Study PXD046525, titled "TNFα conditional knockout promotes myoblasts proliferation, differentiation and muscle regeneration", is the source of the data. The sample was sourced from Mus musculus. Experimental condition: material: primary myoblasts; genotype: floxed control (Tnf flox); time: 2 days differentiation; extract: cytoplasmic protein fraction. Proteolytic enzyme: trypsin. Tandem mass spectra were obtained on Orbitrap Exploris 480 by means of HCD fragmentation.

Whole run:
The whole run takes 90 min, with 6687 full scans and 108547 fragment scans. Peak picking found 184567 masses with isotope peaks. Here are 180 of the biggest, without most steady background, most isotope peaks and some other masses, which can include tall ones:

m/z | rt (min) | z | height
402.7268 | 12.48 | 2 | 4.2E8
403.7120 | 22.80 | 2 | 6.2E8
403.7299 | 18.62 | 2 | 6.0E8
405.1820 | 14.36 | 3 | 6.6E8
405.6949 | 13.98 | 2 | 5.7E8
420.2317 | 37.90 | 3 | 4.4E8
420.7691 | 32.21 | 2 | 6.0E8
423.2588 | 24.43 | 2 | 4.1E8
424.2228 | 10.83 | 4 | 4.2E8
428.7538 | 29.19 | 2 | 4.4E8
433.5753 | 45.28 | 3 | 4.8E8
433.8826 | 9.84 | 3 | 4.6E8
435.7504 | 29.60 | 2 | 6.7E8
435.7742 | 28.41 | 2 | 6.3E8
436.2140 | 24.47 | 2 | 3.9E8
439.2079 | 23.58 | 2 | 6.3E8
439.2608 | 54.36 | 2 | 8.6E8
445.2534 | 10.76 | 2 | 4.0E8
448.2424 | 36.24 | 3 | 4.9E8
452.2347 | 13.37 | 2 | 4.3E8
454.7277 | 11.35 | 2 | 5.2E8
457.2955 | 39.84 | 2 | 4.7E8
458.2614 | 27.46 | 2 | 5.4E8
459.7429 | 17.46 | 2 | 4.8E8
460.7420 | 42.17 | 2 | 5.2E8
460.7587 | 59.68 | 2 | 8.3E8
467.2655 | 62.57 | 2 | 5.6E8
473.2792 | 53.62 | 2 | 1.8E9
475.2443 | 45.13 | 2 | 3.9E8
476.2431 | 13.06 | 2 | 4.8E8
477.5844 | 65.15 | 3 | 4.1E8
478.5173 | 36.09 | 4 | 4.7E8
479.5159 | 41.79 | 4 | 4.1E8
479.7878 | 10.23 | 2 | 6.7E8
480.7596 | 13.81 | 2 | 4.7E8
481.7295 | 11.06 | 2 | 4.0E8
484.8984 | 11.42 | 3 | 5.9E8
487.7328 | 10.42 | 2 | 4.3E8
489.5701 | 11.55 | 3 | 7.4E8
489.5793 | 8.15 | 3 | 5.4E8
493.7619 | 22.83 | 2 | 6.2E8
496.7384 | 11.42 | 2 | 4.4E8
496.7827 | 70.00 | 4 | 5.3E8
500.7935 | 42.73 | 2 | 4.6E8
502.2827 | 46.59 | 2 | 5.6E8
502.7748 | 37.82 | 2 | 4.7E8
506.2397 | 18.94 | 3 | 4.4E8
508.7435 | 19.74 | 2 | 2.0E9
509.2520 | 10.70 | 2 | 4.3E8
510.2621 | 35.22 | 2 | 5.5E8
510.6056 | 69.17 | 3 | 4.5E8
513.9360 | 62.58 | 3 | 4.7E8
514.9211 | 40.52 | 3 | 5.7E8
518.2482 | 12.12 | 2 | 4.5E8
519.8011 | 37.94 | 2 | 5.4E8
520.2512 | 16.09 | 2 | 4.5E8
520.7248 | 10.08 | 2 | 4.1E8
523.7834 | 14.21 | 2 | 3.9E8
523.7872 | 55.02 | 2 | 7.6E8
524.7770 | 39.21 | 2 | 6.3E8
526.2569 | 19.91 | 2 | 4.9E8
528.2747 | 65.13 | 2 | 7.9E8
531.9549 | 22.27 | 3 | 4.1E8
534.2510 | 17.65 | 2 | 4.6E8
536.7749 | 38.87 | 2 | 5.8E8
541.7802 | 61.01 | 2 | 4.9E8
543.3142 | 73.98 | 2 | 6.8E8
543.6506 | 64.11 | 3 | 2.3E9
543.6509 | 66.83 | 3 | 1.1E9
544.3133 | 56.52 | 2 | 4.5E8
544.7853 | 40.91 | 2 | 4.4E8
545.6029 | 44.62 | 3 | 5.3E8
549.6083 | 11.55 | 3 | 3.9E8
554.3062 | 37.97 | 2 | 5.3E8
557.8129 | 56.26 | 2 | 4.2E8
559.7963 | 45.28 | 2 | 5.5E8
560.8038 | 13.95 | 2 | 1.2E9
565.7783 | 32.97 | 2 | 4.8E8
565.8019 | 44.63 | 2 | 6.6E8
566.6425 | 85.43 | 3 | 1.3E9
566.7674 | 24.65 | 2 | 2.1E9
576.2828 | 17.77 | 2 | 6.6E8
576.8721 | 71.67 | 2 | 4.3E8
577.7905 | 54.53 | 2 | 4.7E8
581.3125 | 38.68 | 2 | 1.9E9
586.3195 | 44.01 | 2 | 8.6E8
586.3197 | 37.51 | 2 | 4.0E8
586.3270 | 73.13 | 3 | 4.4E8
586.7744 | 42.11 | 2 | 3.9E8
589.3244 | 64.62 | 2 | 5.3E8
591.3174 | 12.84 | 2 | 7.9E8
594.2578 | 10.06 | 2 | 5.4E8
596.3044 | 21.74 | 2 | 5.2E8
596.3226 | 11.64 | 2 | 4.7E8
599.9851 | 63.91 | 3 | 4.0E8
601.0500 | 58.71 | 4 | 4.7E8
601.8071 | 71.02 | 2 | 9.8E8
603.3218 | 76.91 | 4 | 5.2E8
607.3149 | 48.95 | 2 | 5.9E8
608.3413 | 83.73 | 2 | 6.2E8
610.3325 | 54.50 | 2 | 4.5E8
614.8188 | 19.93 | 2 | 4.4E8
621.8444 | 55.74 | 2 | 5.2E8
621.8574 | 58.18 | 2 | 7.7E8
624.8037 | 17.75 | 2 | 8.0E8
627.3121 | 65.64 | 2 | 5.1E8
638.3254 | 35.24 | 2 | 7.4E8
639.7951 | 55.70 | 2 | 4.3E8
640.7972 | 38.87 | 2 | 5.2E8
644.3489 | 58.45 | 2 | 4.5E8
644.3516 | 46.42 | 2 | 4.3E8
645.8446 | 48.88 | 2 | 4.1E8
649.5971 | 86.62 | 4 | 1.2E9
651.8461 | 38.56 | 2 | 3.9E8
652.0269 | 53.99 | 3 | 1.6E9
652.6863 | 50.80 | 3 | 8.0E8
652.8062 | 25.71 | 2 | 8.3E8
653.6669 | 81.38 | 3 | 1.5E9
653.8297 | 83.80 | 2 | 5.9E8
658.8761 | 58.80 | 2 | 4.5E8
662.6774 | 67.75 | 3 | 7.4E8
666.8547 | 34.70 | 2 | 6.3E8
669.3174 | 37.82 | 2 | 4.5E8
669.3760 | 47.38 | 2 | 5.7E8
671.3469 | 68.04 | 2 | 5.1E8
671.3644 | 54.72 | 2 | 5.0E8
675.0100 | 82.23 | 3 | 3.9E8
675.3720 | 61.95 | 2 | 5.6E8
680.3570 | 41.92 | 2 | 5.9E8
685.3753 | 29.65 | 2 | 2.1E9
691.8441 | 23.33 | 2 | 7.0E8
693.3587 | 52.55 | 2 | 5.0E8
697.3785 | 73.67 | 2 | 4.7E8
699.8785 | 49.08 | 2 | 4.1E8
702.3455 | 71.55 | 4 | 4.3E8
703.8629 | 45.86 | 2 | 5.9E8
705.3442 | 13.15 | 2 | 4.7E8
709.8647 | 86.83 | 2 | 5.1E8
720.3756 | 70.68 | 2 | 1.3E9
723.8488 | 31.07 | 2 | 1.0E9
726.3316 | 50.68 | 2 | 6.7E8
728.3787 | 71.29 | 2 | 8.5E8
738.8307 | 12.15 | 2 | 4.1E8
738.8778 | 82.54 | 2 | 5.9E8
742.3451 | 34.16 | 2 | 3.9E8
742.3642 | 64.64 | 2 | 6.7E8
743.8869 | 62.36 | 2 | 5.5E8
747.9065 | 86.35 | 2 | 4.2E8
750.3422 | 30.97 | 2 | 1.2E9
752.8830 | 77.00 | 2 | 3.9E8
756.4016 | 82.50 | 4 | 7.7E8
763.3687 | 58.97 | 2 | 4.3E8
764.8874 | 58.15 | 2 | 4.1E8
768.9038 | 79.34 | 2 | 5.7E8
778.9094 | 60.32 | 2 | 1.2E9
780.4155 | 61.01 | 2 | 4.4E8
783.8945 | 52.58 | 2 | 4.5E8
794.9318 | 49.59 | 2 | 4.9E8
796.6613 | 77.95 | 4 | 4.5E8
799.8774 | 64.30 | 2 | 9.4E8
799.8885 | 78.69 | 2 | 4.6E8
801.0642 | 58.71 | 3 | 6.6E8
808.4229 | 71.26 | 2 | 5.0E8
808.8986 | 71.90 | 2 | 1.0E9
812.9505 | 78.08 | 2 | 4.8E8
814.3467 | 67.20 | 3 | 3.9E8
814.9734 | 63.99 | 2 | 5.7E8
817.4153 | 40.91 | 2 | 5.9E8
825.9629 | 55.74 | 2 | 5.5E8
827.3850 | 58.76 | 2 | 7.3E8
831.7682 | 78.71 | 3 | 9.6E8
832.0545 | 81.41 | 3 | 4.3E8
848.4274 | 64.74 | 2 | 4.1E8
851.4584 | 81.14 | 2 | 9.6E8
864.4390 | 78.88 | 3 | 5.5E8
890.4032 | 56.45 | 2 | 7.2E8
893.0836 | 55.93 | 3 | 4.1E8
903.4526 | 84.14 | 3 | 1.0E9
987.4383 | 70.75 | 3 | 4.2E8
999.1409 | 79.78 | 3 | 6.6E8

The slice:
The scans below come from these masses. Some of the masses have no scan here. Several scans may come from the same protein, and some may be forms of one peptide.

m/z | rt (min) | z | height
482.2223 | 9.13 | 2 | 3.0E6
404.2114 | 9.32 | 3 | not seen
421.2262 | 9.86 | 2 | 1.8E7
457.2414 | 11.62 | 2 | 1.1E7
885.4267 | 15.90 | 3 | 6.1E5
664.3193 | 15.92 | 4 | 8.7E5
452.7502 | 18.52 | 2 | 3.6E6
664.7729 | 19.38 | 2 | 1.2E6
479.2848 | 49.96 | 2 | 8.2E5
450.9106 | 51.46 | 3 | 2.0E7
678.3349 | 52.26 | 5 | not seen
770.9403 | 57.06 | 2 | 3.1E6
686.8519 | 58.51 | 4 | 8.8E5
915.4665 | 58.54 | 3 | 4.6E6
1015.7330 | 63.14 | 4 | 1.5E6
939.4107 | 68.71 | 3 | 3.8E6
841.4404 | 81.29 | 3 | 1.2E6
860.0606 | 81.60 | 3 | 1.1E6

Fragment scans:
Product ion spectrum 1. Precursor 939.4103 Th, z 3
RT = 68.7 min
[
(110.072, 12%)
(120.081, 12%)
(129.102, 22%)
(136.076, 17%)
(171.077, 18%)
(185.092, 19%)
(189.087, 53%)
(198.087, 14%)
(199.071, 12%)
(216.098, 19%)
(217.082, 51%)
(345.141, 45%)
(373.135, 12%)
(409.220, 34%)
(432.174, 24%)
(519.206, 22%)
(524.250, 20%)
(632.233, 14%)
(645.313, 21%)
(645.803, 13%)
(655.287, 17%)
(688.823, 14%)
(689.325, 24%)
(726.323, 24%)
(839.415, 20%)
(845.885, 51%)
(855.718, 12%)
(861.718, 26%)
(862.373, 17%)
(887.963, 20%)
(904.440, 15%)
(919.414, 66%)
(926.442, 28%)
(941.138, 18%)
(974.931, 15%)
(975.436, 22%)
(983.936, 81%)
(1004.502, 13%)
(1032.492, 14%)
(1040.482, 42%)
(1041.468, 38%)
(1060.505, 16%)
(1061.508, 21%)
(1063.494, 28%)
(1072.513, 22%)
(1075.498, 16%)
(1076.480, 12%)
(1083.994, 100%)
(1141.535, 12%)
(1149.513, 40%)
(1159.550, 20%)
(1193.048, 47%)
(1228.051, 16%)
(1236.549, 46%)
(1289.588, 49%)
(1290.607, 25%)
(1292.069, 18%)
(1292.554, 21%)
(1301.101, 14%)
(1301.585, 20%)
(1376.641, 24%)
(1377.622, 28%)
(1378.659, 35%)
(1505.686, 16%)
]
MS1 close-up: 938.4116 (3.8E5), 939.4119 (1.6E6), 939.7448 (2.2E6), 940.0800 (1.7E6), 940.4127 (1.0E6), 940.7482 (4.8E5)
Putative peptide: SEQSSMSIEFGQESPEHSLAMDFSR (high, 99%)
Peak annotations:
- H immonium, 110.072
- F immonium, 120.081
- internal SP, 185.092
- a(2), 189.087
- internal QS-H2O, 198.087
- b(2)-H2O, 199.071
- internal QS, 216.098
- b(2), 217.082
- b(3), 345.141
- y(3), 409.220
- b(4), 432.174
- b(5), 519.206
- y(4), 524.250
- b(6)-H2O, 632.233
- y(11)++, 645.313
- y(5), 655.287
- y(12)++, 688.823
- y(6), 726.323
- y(7), 839.415
- y(15)++, 845.885
- y(16)++, 919.414
- y(8), 926.442
- y(17)-H2O++, 974.931
- y(17)-NH3++, 975.436
- y(17)++, 983.936
- y(18)++, 1040.482
- y(9), 1063.494
- y(19)-NH3++, 1075.498
- y(19)++, 1083.994
- y(20)++, 1149.513
- y(21)++, 1193.048
- y(22)-NH3++, 1228.051
- y(22)++, 1236.549
- y(11), 1289.588
- y(23)-NH3++, 1292.069
- y(12), 1376.641
- y(13), 1505.686

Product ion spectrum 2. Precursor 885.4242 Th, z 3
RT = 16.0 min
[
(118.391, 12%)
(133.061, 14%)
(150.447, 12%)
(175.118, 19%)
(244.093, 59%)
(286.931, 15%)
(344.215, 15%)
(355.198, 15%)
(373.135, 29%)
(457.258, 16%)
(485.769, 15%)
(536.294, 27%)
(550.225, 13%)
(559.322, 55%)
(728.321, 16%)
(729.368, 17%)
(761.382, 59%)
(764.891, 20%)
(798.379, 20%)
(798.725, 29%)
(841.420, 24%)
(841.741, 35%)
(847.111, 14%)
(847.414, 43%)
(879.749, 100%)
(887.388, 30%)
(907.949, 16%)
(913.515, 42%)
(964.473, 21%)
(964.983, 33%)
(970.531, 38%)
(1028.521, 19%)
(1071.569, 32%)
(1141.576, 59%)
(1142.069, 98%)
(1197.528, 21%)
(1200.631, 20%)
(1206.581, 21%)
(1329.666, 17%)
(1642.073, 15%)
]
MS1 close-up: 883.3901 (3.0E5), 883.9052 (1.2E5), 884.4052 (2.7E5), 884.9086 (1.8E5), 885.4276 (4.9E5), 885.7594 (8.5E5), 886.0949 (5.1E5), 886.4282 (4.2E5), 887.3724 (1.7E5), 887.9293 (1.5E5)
Putative peptide: DQEPEKDGQVAQEETGPEKPSVTR (high, 99%)
Peak annotations:
- y(1), 175.118
- b(2), 244.093
- y(6)++, 344.215
- internal PEK, 355.198
- b(3), 373.135
- y(8)++, 457.258
- y(9)++, 485.769
- y(10)++, 536.294
- y(5), 559.322
- y(13)++, 729.368
- y(21)+++, 761.382
- y(14)++, 764.891
- prec-NH3+++, 879.749
- y(8), 913.515
- y(18)++, 964.473
- y(18)++ isotope, 964.983
- y(9), 970.531
- y(19)++, 1028.521
- y(10), 1071.569
- y(21)++, 1141.576
- y(21)++ isotope, 1142.069
- b(11), 1197.528
- y(11), 1200.631
- y(12), 1329.666

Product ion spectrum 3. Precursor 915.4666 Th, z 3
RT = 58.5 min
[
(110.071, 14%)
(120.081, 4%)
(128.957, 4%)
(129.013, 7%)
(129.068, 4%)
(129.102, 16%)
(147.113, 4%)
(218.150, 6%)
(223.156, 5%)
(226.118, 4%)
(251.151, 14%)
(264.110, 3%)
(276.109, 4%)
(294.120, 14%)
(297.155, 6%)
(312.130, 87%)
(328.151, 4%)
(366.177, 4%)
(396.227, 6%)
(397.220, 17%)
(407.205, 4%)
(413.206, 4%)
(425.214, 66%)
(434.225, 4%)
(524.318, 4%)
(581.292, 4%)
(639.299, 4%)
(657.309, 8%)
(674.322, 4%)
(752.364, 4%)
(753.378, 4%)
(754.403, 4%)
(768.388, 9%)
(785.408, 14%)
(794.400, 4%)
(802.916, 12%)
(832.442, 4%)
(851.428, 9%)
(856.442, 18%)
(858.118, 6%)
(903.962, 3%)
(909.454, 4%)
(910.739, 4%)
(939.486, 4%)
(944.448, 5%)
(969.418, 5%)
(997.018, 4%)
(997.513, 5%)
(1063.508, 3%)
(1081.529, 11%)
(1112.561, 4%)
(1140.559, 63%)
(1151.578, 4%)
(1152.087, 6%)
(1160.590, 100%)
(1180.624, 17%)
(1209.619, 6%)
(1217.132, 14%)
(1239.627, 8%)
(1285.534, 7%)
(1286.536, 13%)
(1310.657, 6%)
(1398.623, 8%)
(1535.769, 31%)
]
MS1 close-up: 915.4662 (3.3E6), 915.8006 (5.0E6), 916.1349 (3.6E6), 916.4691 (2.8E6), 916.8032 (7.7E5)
Putative peptide: SSHLPTEVTEKPQAVPVSFEFSEAK (high, 99%)
Peak annotations:
- H immonium, 110.071
- F immonium, 120.081
- y(1)-H2O, 129.102
- y(1), 147.113
- y(2), 218.150
- internal HL-CO, 223.156
- internal PQ, 226.118
- internal HL, 251.151
- b(3)-H2O, 294.120
- internal PQA, 297.155
- b(3), 312.130
- internal PTE, 328.151
- internal PQAV, 396.227
- a(4), 397.220
- b(4)-H2O, 407.205
- b(4), 425.214
- y(4), 434.225
- y(5), 581.292
- internal PTEVTE, 657.309
- b(7), 752.364
- b(14)++, 753.378
- y(14)++, 768.388
- b(15)-NH3++, 794.400
- b(15)++, 802.916
- y(15)++, 832.442
- b(8), 851.428
- prec-H2O+++, 909.454
- y(18)++, 997.018
- y(18)++ isotope, 997.513
- b(10)-H2O, 1063.508
- y(10), 1140.559
- y(21)-H2O++, 1151.578
- y(21)-NH3++, 1152.087
- y(21)++, 1160.590
- b(11), 1209.619
- y(22)++, 1217.132
- y(11), 1239.627
- y(12), 1310.657
- y(14), 1535.769

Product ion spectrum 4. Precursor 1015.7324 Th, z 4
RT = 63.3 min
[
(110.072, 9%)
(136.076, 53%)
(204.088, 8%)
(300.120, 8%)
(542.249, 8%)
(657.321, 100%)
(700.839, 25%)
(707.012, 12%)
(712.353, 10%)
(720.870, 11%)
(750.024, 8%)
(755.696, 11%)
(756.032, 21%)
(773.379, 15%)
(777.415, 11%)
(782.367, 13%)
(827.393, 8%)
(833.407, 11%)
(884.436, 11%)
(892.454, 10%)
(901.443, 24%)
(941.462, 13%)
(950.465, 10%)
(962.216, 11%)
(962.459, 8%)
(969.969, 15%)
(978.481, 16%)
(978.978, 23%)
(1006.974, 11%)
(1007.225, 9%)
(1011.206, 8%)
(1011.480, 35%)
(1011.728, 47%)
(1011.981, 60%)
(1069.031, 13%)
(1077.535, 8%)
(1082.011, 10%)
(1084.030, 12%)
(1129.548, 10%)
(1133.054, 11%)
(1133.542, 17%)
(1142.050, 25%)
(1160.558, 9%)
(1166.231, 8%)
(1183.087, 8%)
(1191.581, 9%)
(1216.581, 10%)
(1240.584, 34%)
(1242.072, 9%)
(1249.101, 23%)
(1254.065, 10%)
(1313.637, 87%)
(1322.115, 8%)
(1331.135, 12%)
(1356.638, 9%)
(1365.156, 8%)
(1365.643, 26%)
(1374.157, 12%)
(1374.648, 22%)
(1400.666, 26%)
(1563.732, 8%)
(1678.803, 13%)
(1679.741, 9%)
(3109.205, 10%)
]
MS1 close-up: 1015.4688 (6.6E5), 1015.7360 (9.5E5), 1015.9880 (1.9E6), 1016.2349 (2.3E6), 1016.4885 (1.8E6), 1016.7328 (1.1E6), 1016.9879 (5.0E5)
Putative peptide: QSPDHPTLGASVLHITEN(+0.98)GPTEVDYSPSDIQDSSLSHK (medium, 80%)
Peak annotations:
- H immonium, 110.072
- Y immonium, 136.076
- internal SPD, 300.120
- internal PTEVD, 542.249
- y(12)++, 657.321
- y(13)++, 700.839
- b(14)-NH3++, 712.353
- b(14)++, 720.870
- y(7), 773.379
- b(15)++, 777.415
- y(14)++, 782.367
- b(17)++, 892.454
- y(8), 901.443
- b(18)-NH3++, 941.462
- b(19)-NH3++, 969.969
- b(19)++, 978.481
- b(19)++ isotope, 978.978
- prec-NH3++++, 1011.480
- prec-NH3++++ isotope, 1011.728
- prec-NH3++++ 2nd isotope, 1011.981
- b(21)-NH3++, 1069.031
- b(21)++, 1077.535
- y(10), 1129.548
- b(22)-H2O++, 1133.054
- y(32)+++, 1133.542
- b(22)++, 1142.050
- b(23)-NH3++, 1183.087
- b(23)++, 1191.581
- y(11), 1216.581
- b(24)-NH3++, 1240.584
- b(24)++, 1249.101
- y(23)++, 1254.065
- y(12), 1313.637
- b(25)-NH3++, 1322.115
- b(26)-H2O++, 1365.156
- b(26)-NH3++, 1365.643
- b(26)++, 1374.157
- b(26)++ isotope, 1374.648
- y(13), 1400.666
- y(14), 1563.732

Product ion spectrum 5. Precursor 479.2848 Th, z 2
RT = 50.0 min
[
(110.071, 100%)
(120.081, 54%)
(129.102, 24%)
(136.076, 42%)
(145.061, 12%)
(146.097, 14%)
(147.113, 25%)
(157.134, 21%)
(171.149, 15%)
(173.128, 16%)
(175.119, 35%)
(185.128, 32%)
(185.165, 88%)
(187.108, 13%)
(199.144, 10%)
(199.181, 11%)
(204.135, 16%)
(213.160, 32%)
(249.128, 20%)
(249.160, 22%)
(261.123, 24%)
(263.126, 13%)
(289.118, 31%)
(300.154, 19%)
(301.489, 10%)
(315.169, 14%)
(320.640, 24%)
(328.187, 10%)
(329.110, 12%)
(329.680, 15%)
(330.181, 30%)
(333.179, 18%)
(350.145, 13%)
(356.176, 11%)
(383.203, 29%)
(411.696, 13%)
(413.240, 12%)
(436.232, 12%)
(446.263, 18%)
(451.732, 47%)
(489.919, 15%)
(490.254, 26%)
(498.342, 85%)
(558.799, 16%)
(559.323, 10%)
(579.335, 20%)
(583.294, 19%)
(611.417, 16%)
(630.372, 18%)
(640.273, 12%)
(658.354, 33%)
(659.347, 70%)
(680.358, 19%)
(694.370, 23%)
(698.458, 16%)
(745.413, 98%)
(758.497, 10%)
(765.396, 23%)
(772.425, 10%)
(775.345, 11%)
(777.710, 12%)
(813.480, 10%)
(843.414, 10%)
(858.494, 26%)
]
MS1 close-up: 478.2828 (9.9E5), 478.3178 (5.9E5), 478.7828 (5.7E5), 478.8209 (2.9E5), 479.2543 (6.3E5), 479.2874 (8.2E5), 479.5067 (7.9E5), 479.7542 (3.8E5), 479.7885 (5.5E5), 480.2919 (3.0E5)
Putative peptide: VLDALLEGK (high, 99%)
Peak annotations:
- y(1)-H2O, 129.102
- y(1), 147.113
- a(2), 185.165
- y(2)-NH3, 187.108
- y(2), 204.135
- b(2), 213.160
- internal LDA, 300.154
- y(3)-H2O, 315.169
- b(3), 328.187
- y(3), 333.179
- internal LDAL, 413.240
- y(4), 446.263
- y(7), 745.413
- y(8), 858.494

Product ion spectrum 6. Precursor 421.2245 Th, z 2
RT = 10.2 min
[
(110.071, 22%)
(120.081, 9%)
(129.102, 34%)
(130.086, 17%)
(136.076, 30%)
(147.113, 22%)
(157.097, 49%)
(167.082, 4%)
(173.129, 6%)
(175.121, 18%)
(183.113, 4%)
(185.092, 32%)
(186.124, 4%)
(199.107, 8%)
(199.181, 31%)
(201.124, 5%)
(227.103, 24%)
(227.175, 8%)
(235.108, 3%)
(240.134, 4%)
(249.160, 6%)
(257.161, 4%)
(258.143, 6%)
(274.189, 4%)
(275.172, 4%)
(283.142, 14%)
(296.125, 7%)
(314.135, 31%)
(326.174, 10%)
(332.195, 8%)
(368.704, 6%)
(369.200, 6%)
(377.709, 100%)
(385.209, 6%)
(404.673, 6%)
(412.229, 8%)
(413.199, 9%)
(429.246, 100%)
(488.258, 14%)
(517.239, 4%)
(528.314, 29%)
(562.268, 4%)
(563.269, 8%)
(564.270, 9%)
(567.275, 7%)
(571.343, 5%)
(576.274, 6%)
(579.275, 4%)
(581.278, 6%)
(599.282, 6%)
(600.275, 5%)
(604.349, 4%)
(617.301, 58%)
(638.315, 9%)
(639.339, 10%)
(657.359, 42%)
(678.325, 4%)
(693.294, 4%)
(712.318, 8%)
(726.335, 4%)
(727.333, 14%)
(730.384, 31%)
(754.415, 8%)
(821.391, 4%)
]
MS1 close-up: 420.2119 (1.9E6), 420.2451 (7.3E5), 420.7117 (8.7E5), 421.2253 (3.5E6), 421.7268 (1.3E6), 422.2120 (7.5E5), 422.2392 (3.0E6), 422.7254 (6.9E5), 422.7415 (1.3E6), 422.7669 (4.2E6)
Putative peptide: SPEVPGQK (high, 99%)
Peak annotations:
- y(1)-H2O, 129.102
- y(1)-NH3, 130.086
- y(1), 147.113
- a(2), 157.097
- b(2)-H2O, 167.082
- b(2), 185.092
- internal PE-CO, 199.107
- internal PE, 227.103
- y(2)-H2O, 257.161
- y(2)-NH3, 258.143
- y(2), 275.172
- internal PGQ, 283.142
- b(3)-H2O, 296.125
- b(3), 314.135
- internal PEV, 326.174
- y(3), 332.195
- y(7)-H2O++, 368.704
- y(7)++, 377.709
- a(4), 385.209
- b(4), 413.199
- y(4), 429.246
- y(5), 528.314
- b(6), 567.275
- y(6), 657.359
- y(7), 754.415

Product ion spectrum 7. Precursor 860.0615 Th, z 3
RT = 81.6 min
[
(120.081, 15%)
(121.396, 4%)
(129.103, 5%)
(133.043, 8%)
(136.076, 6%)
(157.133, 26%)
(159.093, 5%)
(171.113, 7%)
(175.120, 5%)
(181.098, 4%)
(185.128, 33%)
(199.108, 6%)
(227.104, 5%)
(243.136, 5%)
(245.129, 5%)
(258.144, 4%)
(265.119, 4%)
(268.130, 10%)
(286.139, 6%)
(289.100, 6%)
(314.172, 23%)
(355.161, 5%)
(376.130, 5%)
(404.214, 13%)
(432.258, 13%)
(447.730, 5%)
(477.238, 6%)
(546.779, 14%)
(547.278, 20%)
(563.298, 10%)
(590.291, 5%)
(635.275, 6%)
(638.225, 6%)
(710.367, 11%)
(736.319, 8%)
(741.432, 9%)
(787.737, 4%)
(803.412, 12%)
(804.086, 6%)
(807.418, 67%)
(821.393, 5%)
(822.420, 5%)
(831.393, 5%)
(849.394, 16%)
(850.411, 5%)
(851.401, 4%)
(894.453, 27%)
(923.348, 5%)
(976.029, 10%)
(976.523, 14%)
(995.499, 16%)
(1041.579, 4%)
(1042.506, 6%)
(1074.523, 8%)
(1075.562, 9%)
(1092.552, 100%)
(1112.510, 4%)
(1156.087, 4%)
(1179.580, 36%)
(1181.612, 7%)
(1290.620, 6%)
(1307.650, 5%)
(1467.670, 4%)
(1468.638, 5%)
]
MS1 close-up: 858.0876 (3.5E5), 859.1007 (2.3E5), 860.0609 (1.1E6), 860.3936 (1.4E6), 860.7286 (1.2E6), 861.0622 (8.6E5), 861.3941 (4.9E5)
Putative peptide: ALEYSN(+0.98)GIFDC(+57.02)QSPTSPFMGSLR (fairly high, 95%)
Peak annotations:
- F immonium, 120.081
- C(cam) immonium, 133.043
- Y immonium, 136.076
- a(2), 157.133
- internal GI, 171.113
- y(1), 175.120
- internal PT-H2O, 181.098
- b(2), 185.128
- internal PT, 199.108
- internal LE, 243.136
- internal PF, 245.129
- internal GSL, 258.144
- internal N(+0.98)GI, 286.139
- internal C(+57.02)Q, 289.100
- b(3), 314.172
- internal C(+57.02)QS, 376.130
- y(7)++, 404.214
- y(4), 432.258
- y(8)++, 447.730
- b(4), 477.238
- y(10)++, 546.779
- y(5), 563.298
- y(11)++, 590.291
- y(6), 710.367
- b(7), 736.319
- y(7), 807.418
- b(8)-H2O, 831.393
- b(8), 849.394
- y(8), 894.453
- y(9), 995.499
- y(10), 1092.552
- y(11), 1179.580
- y(12)-NH3, 1290.620
- y(12), 1307.650
- y(13), 1467.670

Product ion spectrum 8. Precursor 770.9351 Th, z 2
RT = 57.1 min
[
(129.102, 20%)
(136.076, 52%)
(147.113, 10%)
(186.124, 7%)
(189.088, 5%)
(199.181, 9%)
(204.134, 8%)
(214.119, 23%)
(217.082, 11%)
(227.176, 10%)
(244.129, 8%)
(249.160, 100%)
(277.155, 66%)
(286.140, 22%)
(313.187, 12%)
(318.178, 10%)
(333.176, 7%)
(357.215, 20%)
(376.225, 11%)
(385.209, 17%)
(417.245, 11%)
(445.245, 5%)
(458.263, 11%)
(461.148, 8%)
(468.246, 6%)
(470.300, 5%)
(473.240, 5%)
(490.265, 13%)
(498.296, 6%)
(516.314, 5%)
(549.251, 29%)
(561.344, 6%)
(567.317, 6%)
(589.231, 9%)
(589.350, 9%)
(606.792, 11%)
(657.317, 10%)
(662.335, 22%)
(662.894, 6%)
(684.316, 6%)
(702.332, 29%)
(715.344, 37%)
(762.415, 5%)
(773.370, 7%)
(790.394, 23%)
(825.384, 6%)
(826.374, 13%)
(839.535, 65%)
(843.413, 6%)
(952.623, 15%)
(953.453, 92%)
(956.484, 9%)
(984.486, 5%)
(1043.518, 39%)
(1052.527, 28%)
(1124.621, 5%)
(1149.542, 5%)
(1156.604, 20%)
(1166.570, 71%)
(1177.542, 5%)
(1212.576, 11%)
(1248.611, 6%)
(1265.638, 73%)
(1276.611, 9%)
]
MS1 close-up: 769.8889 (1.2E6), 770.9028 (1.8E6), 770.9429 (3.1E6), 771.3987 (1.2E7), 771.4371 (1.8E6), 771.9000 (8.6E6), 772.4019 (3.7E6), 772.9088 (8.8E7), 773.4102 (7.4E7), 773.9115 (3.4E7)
Putative peptide: SEEDKIPLLVVGNK (high, 99%)
Peak annotations:
- y(1)-H2O, 129.102
- y(1), 147.113
- a(2), 189.088
- b(2), 217.082
- y(2)-NH3, 244.129
- y(3), 318.178
- y(4), 417.245
- b(4), 461.148
- y(5), 516.314
- y(12)++, 662.894
- b(6)-H2O, 684.316
- b(6), 702.332
- prec-NH3++, 762.415
- y(8), 839.535
- y(9), 952.623
- b(10), 1124.621
Probable co-eluting peptide: YIVNVYQISEEGK, 2+, precursor 771.40. Ions: y(2) 204.134, b(2) 277.155, y(3) 333.176, b(3) 376.225, b(4) 490.265, y(5) 549.251, y(6) 662.335, y(7) 790.394, y(8) 953.453, y(9) 1052.527, y(10) 1166.570, y(11) 1265.638

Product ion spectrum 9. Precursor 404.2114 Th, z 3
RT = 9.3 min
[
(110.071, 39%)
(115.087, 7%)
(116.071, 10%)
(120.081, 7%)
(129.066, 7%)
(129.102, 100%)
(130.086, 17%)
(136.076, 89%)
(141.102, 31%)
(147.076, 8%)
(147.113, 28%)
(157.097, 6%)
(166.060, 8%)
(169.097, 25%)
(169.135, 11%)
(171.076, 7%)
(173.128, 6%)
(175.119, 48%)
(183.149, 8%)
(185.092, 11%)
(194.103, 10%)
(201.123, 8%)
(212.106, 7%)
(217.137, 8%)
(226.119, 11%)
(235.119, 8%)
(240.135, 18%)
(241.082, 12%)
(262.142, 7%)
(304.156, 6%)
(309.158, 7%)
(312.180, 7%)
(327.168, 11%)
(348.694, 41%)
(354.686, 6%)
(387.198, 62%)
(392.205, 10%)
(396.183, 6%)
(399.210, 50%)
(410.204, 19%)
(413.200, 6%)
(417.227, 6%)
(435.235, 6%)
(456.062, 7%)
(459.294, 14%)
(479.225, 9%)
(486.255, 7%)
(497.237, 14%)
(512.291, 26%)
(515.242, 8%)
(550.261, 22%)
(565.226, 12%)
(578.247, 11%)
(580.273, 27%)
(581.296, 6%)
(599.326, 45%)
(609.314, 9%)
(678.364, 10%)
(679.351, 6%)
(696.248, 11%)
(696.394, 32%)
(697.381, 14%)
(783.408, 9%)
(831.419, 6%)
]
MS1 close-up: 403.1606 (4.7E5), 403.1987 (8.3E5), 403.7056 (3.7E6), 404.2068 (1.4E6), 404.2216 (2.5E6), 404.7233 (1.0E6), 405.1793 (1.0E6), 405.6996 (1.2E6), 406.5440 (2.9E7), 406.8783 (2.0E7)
Putative peptide: PAASTSPSLSHR (high, 99%)
Peak annotations:
- H immonium, 110.071
- a(2), 141.102
- b(2), 169.097
- y(1), 175.119
- b(3), 240.135
- b(4)-H2O, 309.158
- y(2), 312.180
- b(4), 327.168
- y(6)++, 348.694
- y(7)++, 392.205
- y(3), 399.210
- b(5)-H2O, 410.204
- y(9)++, 486.255
- b(6)-H2O, 497.237
- y(4), 512.291
- b(6), 515.242
- y(5), 599.326
- y(6)-H2O, 678.364
- y(6)-NH3, 679.351
- y(7), 783.408

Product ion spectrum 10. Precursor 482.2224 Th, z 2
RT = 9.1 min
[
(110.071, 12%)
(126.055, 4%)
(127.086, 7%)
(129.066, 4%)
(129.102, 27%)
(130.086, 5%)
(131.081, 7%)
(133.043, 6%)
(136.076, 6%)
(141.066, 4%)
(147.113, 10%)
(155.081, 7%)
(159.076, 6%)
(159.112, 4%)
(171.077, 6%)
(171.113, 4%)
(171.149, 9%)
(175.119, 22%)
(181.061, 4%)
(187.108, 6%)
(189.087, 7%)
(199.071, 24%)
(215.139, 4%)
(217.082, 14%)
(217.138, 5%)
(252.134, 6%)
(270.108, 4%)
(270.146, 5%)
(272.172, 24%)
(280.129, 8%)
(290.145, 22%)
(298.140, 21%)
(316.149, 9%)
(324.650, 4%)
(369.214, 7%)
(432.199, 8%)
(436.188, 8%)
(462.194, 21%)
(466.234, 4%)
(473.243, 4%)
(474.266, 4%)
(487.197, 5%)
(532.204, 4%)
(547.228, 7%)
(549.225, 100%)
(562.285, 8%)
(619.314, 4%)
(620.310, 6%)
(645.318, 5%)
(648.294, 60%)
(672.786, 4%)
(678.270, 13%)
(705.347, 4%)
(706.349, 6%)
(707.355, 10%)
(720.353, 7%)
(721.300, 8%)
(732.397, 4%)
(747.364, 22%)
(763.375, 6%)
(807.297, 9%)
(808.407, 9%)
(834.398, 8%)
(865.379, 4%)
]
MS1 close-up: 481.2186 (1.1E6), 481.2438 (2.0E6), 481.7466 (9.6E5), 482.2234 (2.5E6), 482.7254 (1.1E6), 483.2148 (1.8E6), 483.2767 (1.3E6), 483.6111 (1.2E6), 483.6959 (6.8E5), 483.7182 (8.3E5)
Putative peptide: ESVVSGDDR (high, 99%)
Peak annotations:
- internal SV-CO, 159.112
- y(1), 175.119
- internal SV, 187.108
- a(2), 189.087
- b(2)-H2O, 199.071
- b(2), 217.082
- y(2), 290.145
- b(3)-H2O, 298.140
- b(3), 316.149
- y(6)++, 324.650
- y(4), 462.194
- y(5)-NH3, 532.204
- y(5), 549.225
- y(6), 648.294
- y(7), 747.364
- y(8), 834.398

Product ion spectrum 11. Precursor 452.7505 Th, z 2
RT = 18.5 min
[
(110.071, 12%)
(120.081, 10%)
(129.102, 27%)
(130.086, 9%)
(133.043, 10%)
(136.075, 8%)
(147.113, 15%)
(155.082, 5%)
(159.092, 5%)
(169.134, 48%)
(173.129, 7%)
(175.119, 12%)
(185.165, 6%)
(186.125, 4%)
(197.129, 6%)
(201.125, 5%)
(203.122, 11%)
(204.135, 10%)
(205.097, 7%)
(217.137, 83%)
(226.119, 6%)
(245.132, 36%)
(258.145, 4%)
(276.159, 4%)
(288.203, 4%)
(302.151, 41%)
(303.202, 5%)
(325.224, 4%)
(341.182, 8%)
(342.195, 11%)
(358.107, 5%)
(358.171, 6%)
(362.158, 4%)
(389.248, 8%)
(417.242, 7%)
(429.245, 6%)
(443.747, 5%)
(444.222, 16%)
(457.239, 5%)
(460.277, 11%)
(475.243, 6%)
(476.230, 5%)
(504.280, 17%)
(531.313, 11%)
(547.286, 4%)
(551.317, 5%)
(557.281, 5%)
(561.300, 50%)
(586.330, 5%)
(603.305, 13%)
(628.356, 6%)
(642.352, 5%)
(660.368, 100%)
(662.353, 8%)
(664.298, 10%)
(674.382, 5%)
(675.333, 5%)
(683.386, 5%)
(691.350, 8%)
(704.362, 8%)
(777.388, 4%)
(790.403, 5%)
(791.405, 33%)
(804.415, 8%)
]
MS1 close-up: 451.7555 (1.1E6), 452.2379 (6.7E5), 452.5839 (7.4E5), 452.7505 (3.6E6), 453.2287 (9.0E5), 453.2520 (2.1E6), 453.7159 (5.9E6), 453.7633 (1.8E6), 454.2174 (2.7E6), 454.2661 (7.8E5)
Putative peptide: IMVGSGGVGK (high, 99%)
Peak annotations:
- y(1)-H2O, 129.102
- y(1)-NH3, 130.086
- y(1), 147.113
- y(2)-H2O, 186.125
- y(2), 204.135
- a(2), 217.137
- b(2), 245.132
- y(3), 303.202
- y(5), 417.242
- prec-H2O++, 443.747
- y(6), 504.280
- y(7), 561.300
- y(8)-H2O, 642.352
- y(8), 660.368
- y(9), 791.405

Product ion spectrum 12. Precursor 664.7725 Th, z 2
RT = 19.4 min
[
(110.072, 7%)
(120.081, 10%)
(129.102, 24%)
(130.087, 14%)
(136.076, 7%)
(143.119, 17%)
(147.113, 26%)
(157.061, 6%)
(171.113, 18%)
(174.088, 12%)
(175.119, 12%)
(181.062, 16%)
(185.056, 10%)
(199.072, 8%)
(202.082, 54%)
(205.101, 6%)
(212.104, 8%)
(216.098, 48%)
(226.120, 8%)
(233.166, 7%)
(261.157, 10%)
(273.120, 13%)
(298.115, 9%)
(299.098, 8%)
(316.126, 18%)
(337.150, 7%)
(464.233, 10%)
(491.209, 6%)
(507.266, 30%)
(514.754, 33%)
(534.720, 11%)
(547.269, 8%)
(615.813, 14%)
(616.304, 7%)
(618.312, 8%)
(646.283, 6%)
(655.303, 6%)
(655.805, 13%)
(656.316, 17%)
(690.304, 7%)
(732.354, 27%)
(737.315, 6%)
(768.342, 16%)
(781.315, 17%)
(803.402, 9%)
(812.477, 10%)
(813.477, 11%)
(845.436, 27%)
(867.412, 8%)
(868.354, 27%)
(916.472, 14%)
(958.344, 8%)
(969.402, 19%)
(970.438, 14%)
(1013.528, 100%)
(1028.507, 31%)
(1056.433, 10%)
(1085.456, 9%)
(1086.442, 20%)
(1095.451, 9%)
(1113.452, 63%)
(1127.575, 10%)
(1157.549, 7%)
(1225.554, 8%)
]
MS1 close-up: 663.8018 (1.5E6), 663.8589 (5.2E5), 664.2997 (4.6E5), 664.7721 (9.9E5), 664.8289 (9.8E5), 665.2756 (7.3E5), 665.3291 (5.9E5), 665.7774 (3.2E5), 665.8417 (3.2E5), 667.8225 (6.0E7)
Putative peptide: SQGSTSN(+0.98)SDWMK (fairly high, 85%)
Peak annotations:
- y(1)-H2O, 129.102
- y(1)-NH3, 130.087
- y(1), 147.113
- b(2)-NH3, 199.072
- b(2), 216.098
- b(3), 273.120
- y(3), 464.233
- y(6), 781.315
- y(7), 868.354
- y(8), 969.402
- y(9), 1056.433
- y(10)-H2O, 1095.451
- y(10), 1113.452

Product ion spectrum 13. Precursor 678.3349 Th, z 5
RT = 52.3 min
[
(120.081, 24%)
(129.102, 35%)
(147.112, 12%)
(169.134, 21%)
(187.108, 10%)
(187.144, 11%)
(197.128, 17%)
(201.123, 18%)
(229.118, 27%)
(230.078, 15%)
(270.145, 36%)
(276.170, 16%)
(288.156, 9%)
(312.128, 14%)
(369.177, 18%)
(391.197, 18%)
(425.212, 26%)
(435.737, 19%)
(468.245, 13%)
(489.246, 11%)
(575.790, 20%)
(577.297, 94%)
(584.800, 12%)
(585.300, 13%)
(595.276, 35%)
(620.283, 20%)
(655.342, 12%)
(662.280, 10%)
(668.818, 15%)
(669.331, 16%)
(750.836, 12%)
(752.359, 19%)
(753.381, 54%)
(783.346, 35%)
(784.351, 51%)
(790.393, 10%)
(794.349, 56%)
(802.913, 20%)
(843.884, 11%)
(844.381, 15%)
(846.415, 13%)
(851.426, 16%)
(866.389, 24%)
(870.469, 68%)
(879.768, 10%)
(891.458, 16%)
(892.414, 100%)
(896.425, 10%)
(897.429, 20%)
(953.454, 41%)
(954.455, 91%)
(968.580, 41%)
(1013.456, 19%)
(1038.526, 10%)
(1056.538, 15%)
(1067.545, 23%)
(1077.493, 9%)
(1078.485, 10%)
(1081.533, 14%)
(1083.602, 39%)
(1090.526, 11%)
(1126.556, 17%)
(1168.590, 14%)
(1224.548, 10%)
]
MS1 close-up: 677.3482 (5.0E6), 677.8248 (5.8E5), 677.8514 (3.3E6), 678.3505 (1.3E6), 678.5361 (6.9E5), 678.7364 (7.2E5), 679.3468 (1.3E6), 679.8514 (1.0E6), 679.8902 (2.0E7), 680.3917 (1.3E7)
Against scan 3, the neutral mass is about 643.26 Da heavier. The peaks in common include scan 3's b(3), b(4), b(7), b(8), b(14)++ and b(15)++. Shifted by that mass: that scan's y(4) to 1077.493 (y(9) here), y(5) to 1224.548 (y(10) here).
Putative peptide: SSHLPTEVTEKPQAVPVSFEFSEAKDENER (fairly high, 90%)
Peak annotations:
- F immonium, 120.081
- b(3), 312.128
- b(4), 425.212
- y(15)+++, 595.276
- y(5), 662.280
- y(12)++, 750.836
- b(7), 752.359
- b(14)++, 753.381
- y(13)++, 794.349
- b(15)++, 802.913
- y(14)++, 843.884
- y(7)-NH3, 844.381
- y(22)+++, 846.415
- b(8), 851.426
- y(15)++, 892.414
- y(9), 1077.493
- b(10), 1081.533
- y(10), 1224.548
Probable co-eluting peptide: VSTLGLYMEANR, 2+, precursor 677.35. Ions: b(2) 187.108, b(3) 288.156, y(4) 489.246, y(5) 620.283, y(6) 783.346, y(7) 896.425, y(8) 953.454

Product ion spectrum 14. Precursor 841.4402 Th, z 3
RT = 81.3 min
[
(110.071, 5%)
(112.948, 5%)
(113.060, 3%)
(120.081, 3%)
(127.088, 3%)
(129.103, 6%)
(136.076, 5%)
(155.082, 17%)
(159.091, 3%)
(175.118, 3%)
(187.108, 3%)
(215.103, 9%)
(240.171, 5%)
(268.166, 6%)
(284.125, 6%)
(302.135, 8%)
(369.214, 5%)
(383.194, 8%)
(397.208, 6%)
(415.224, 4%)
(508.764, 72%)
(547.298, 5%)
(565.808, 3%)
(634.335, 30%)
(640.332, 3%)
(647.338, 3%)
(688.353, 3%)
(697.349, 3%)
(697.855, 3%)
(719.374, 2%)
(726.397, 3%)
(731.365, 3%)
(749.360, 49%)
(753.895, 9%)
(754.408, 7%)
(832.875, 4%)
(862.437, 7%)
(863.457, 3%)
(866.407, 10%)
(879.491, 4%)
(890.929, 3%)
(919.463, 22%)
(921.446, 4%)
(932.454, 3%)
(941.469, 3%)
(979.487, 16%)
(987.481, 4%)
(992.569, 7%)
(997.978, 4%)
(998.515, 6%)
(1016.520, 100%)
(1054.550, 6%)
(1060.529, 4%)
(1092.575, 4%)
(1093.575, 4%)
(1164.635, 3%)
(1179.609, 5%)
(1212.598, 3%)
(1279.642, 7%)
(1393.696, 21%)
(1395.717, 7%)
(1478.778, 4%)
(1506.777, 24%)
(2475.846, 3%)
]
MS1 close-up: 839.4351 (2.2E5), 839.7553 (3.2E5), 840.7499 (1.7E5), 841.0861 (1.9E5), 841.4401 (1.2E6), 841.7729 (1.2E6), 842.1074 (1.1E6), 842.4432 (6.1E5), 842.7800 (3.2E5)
Putative peptide: VDSILLTHIGDDNLPGIN(+0.98)SMLQR (high, 99%)
Peak annotations:
- H immonium, 110.071
- internal PG-CO, 127.088
- internal PG, 155.082
- y(1), 175.118
- a(2), 187.108
- b(2), 215.103
- internal LPG, 268.166
- b(3)-H2O, 284.125
- b(3), 302.135
- internal PGIN(+0.98), 383.194
- b(4)-H2O, 397.208
- b(4), 415.224
- y(9)++, 508.764
- y(4), 547.298
- y(5), 634.335
- b(12)++, 640.332
- b(13)-H2O++, 688.353
- b(13)++, 697.349
- b(13)++ isotope, 697.855
- y(6)-H2O, 731.365
- y(6), 749.360
- b(14)++, 753.895
- y(7), 862.437
- b(8), 879.491
- y(16)++, 890.929
- y(8), 919.463
- y(17)-H2O++, 932.454
- y(17)++, 941.469
- b(19)-H2O++, 979.487
- b(9), 992.569
- y(9)-H2O, 998.515
- y(9), 1016.520
- y(19)++, 1054.550
- b(11), 1164.635
- b(12), 1279.642
- b(13), 1393.696
- a(14), 1478.778
- b(14), 1506.777

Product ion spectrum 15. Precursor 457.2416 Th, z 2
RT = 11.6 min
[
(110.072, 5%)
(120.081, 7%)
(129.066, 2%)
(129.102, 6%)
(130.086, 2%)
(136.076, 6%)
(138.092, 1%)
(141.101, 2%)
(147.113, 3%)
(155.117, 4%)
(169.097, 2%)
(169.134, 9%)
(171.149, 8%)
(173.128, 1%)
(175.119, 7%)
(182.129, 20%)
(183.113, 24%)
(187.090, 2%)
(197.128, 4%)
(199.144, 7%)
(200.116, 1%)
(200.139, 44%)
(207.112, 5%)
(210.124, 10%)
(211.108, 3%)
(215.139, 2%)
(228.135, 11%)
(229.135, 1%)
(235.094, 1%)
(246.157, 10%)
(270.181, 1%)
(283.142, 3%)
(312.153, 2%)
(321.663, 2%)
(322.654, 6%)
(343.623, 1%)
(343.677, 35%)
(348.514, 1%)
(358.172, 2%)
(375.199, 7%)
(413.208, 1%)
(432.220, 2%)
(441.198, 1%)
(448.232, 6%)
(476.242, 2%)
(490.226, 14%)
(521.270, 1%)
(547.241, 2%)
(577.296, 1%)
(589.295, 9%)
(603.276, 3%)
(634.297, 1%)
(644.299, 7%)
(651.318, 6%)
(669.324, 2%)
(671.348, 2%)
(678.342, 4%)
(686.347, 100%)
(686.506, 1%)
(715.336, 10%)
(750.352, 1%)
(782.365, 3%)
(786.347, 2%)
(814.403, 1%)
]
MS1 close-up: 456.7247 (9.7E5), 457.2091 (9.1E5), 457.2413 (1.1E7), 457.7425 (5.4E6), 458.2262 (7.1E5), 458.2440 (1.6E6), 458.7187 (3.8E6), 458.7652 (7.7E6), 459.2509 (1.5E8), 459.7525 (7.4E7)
Putative peptide: QVPVDEAR (high, 99%)
Peak annotations:
- internal VP-CO, 169.134
- y(1), 175.119
- internal VP, 197.128
- a(2), 200.139
- b(2)-H2O, 210.124
- b(2)-NH3, 211.108
- b(2), 228.135
- y(2), 246.157
- y(6)++, 343.677
- y(3)-NH3, 358.172
- y(3), 375.199
- internal PVDE, 441.198
- prec-H2O++, 448.232
- y(4), 490.226
- b(5)-H2O, 521.270
- y(5), 589.295
- y(6)-NH3, 669.324
- y(6), 686.347

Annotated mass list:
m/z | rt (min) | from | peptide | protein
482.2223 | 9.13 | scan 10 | ESVVSGDDR | Map1b
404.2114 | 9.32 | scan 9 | PAASTSPSLSHR | Map1b
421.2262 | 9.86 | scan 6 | SPEVPGQK | Map1b
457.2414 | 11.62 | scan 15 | QVPVDEAR | Ralb
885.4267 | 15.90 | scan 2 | DQEPEKDGQVAQEETGPEKPSVTR | Aven
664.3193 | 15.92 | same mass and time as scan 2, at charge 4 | DQEPEKDGQVAQEETGPEKPSVTR | Aven
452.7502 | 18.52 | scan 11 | IMVGSGGVGK | Ralb (or a close relative)
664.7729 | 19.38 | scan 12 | SQGSTSN(+0.98)SDWMK | Map1b
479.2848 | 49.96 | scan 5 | VLDALLEGK | Map1b (or a close relative)
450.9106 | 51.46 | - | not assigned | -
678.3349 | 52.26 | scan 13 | SSHLPTEVTEKPQAVPVSFEFSEAKDENER | Map1b
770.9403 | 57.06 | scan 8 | SEEDKIPLLVVGNK | Ralb
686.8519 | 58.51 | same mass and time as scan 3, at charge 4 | SSHLPTEVTEKPQAVPVSFEFSEAK | Map1b
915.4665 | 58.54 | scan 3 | SSHLPTEVTEKPQAVPVSFEFSEAK | Map1b
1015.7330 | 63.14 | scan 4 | QSPDHPTLGASVLHITEN(+0.98)GPTEVDYSPSDIQDSSLSHK (uncertain) | Map1b, if the peptide is right
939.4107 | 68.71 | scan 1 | SEQSSMSIEFGQESPEHSLAMDFSR | Map1b
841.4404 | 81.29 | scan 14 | VDSILLTHIGDDNLPGIN(+0.98)SMLQR | Map1b
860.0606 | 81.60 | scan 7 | ALEYSN(+0.98)GIFDC(+57.02)QSPTSPFMGSLR | Ppfibp1

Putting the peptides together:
- Scans 1, 3, 5, 6, 9, 10, 12, 13 and 14: 9 peptides of Microtubule-associated protein 1B (Map1b, P14873). These scans cover residues 20-31, 91-98, 304-326, 336-347, 988-996, 1340-1369, 1636-1660 and 2397-2405 of its 2464 residues. 1 of the peptides could also come from a close relative. Scan 4 may belong here too.
- Scans 8, 11 and 15: 3 peptides of Ras-related protein Ral-B (Ralb, Q9JIW9). These scans cover residues 18-27, 116-129 and 137-144 of its 206 residues. 1 of the peptides could also come from a close relative.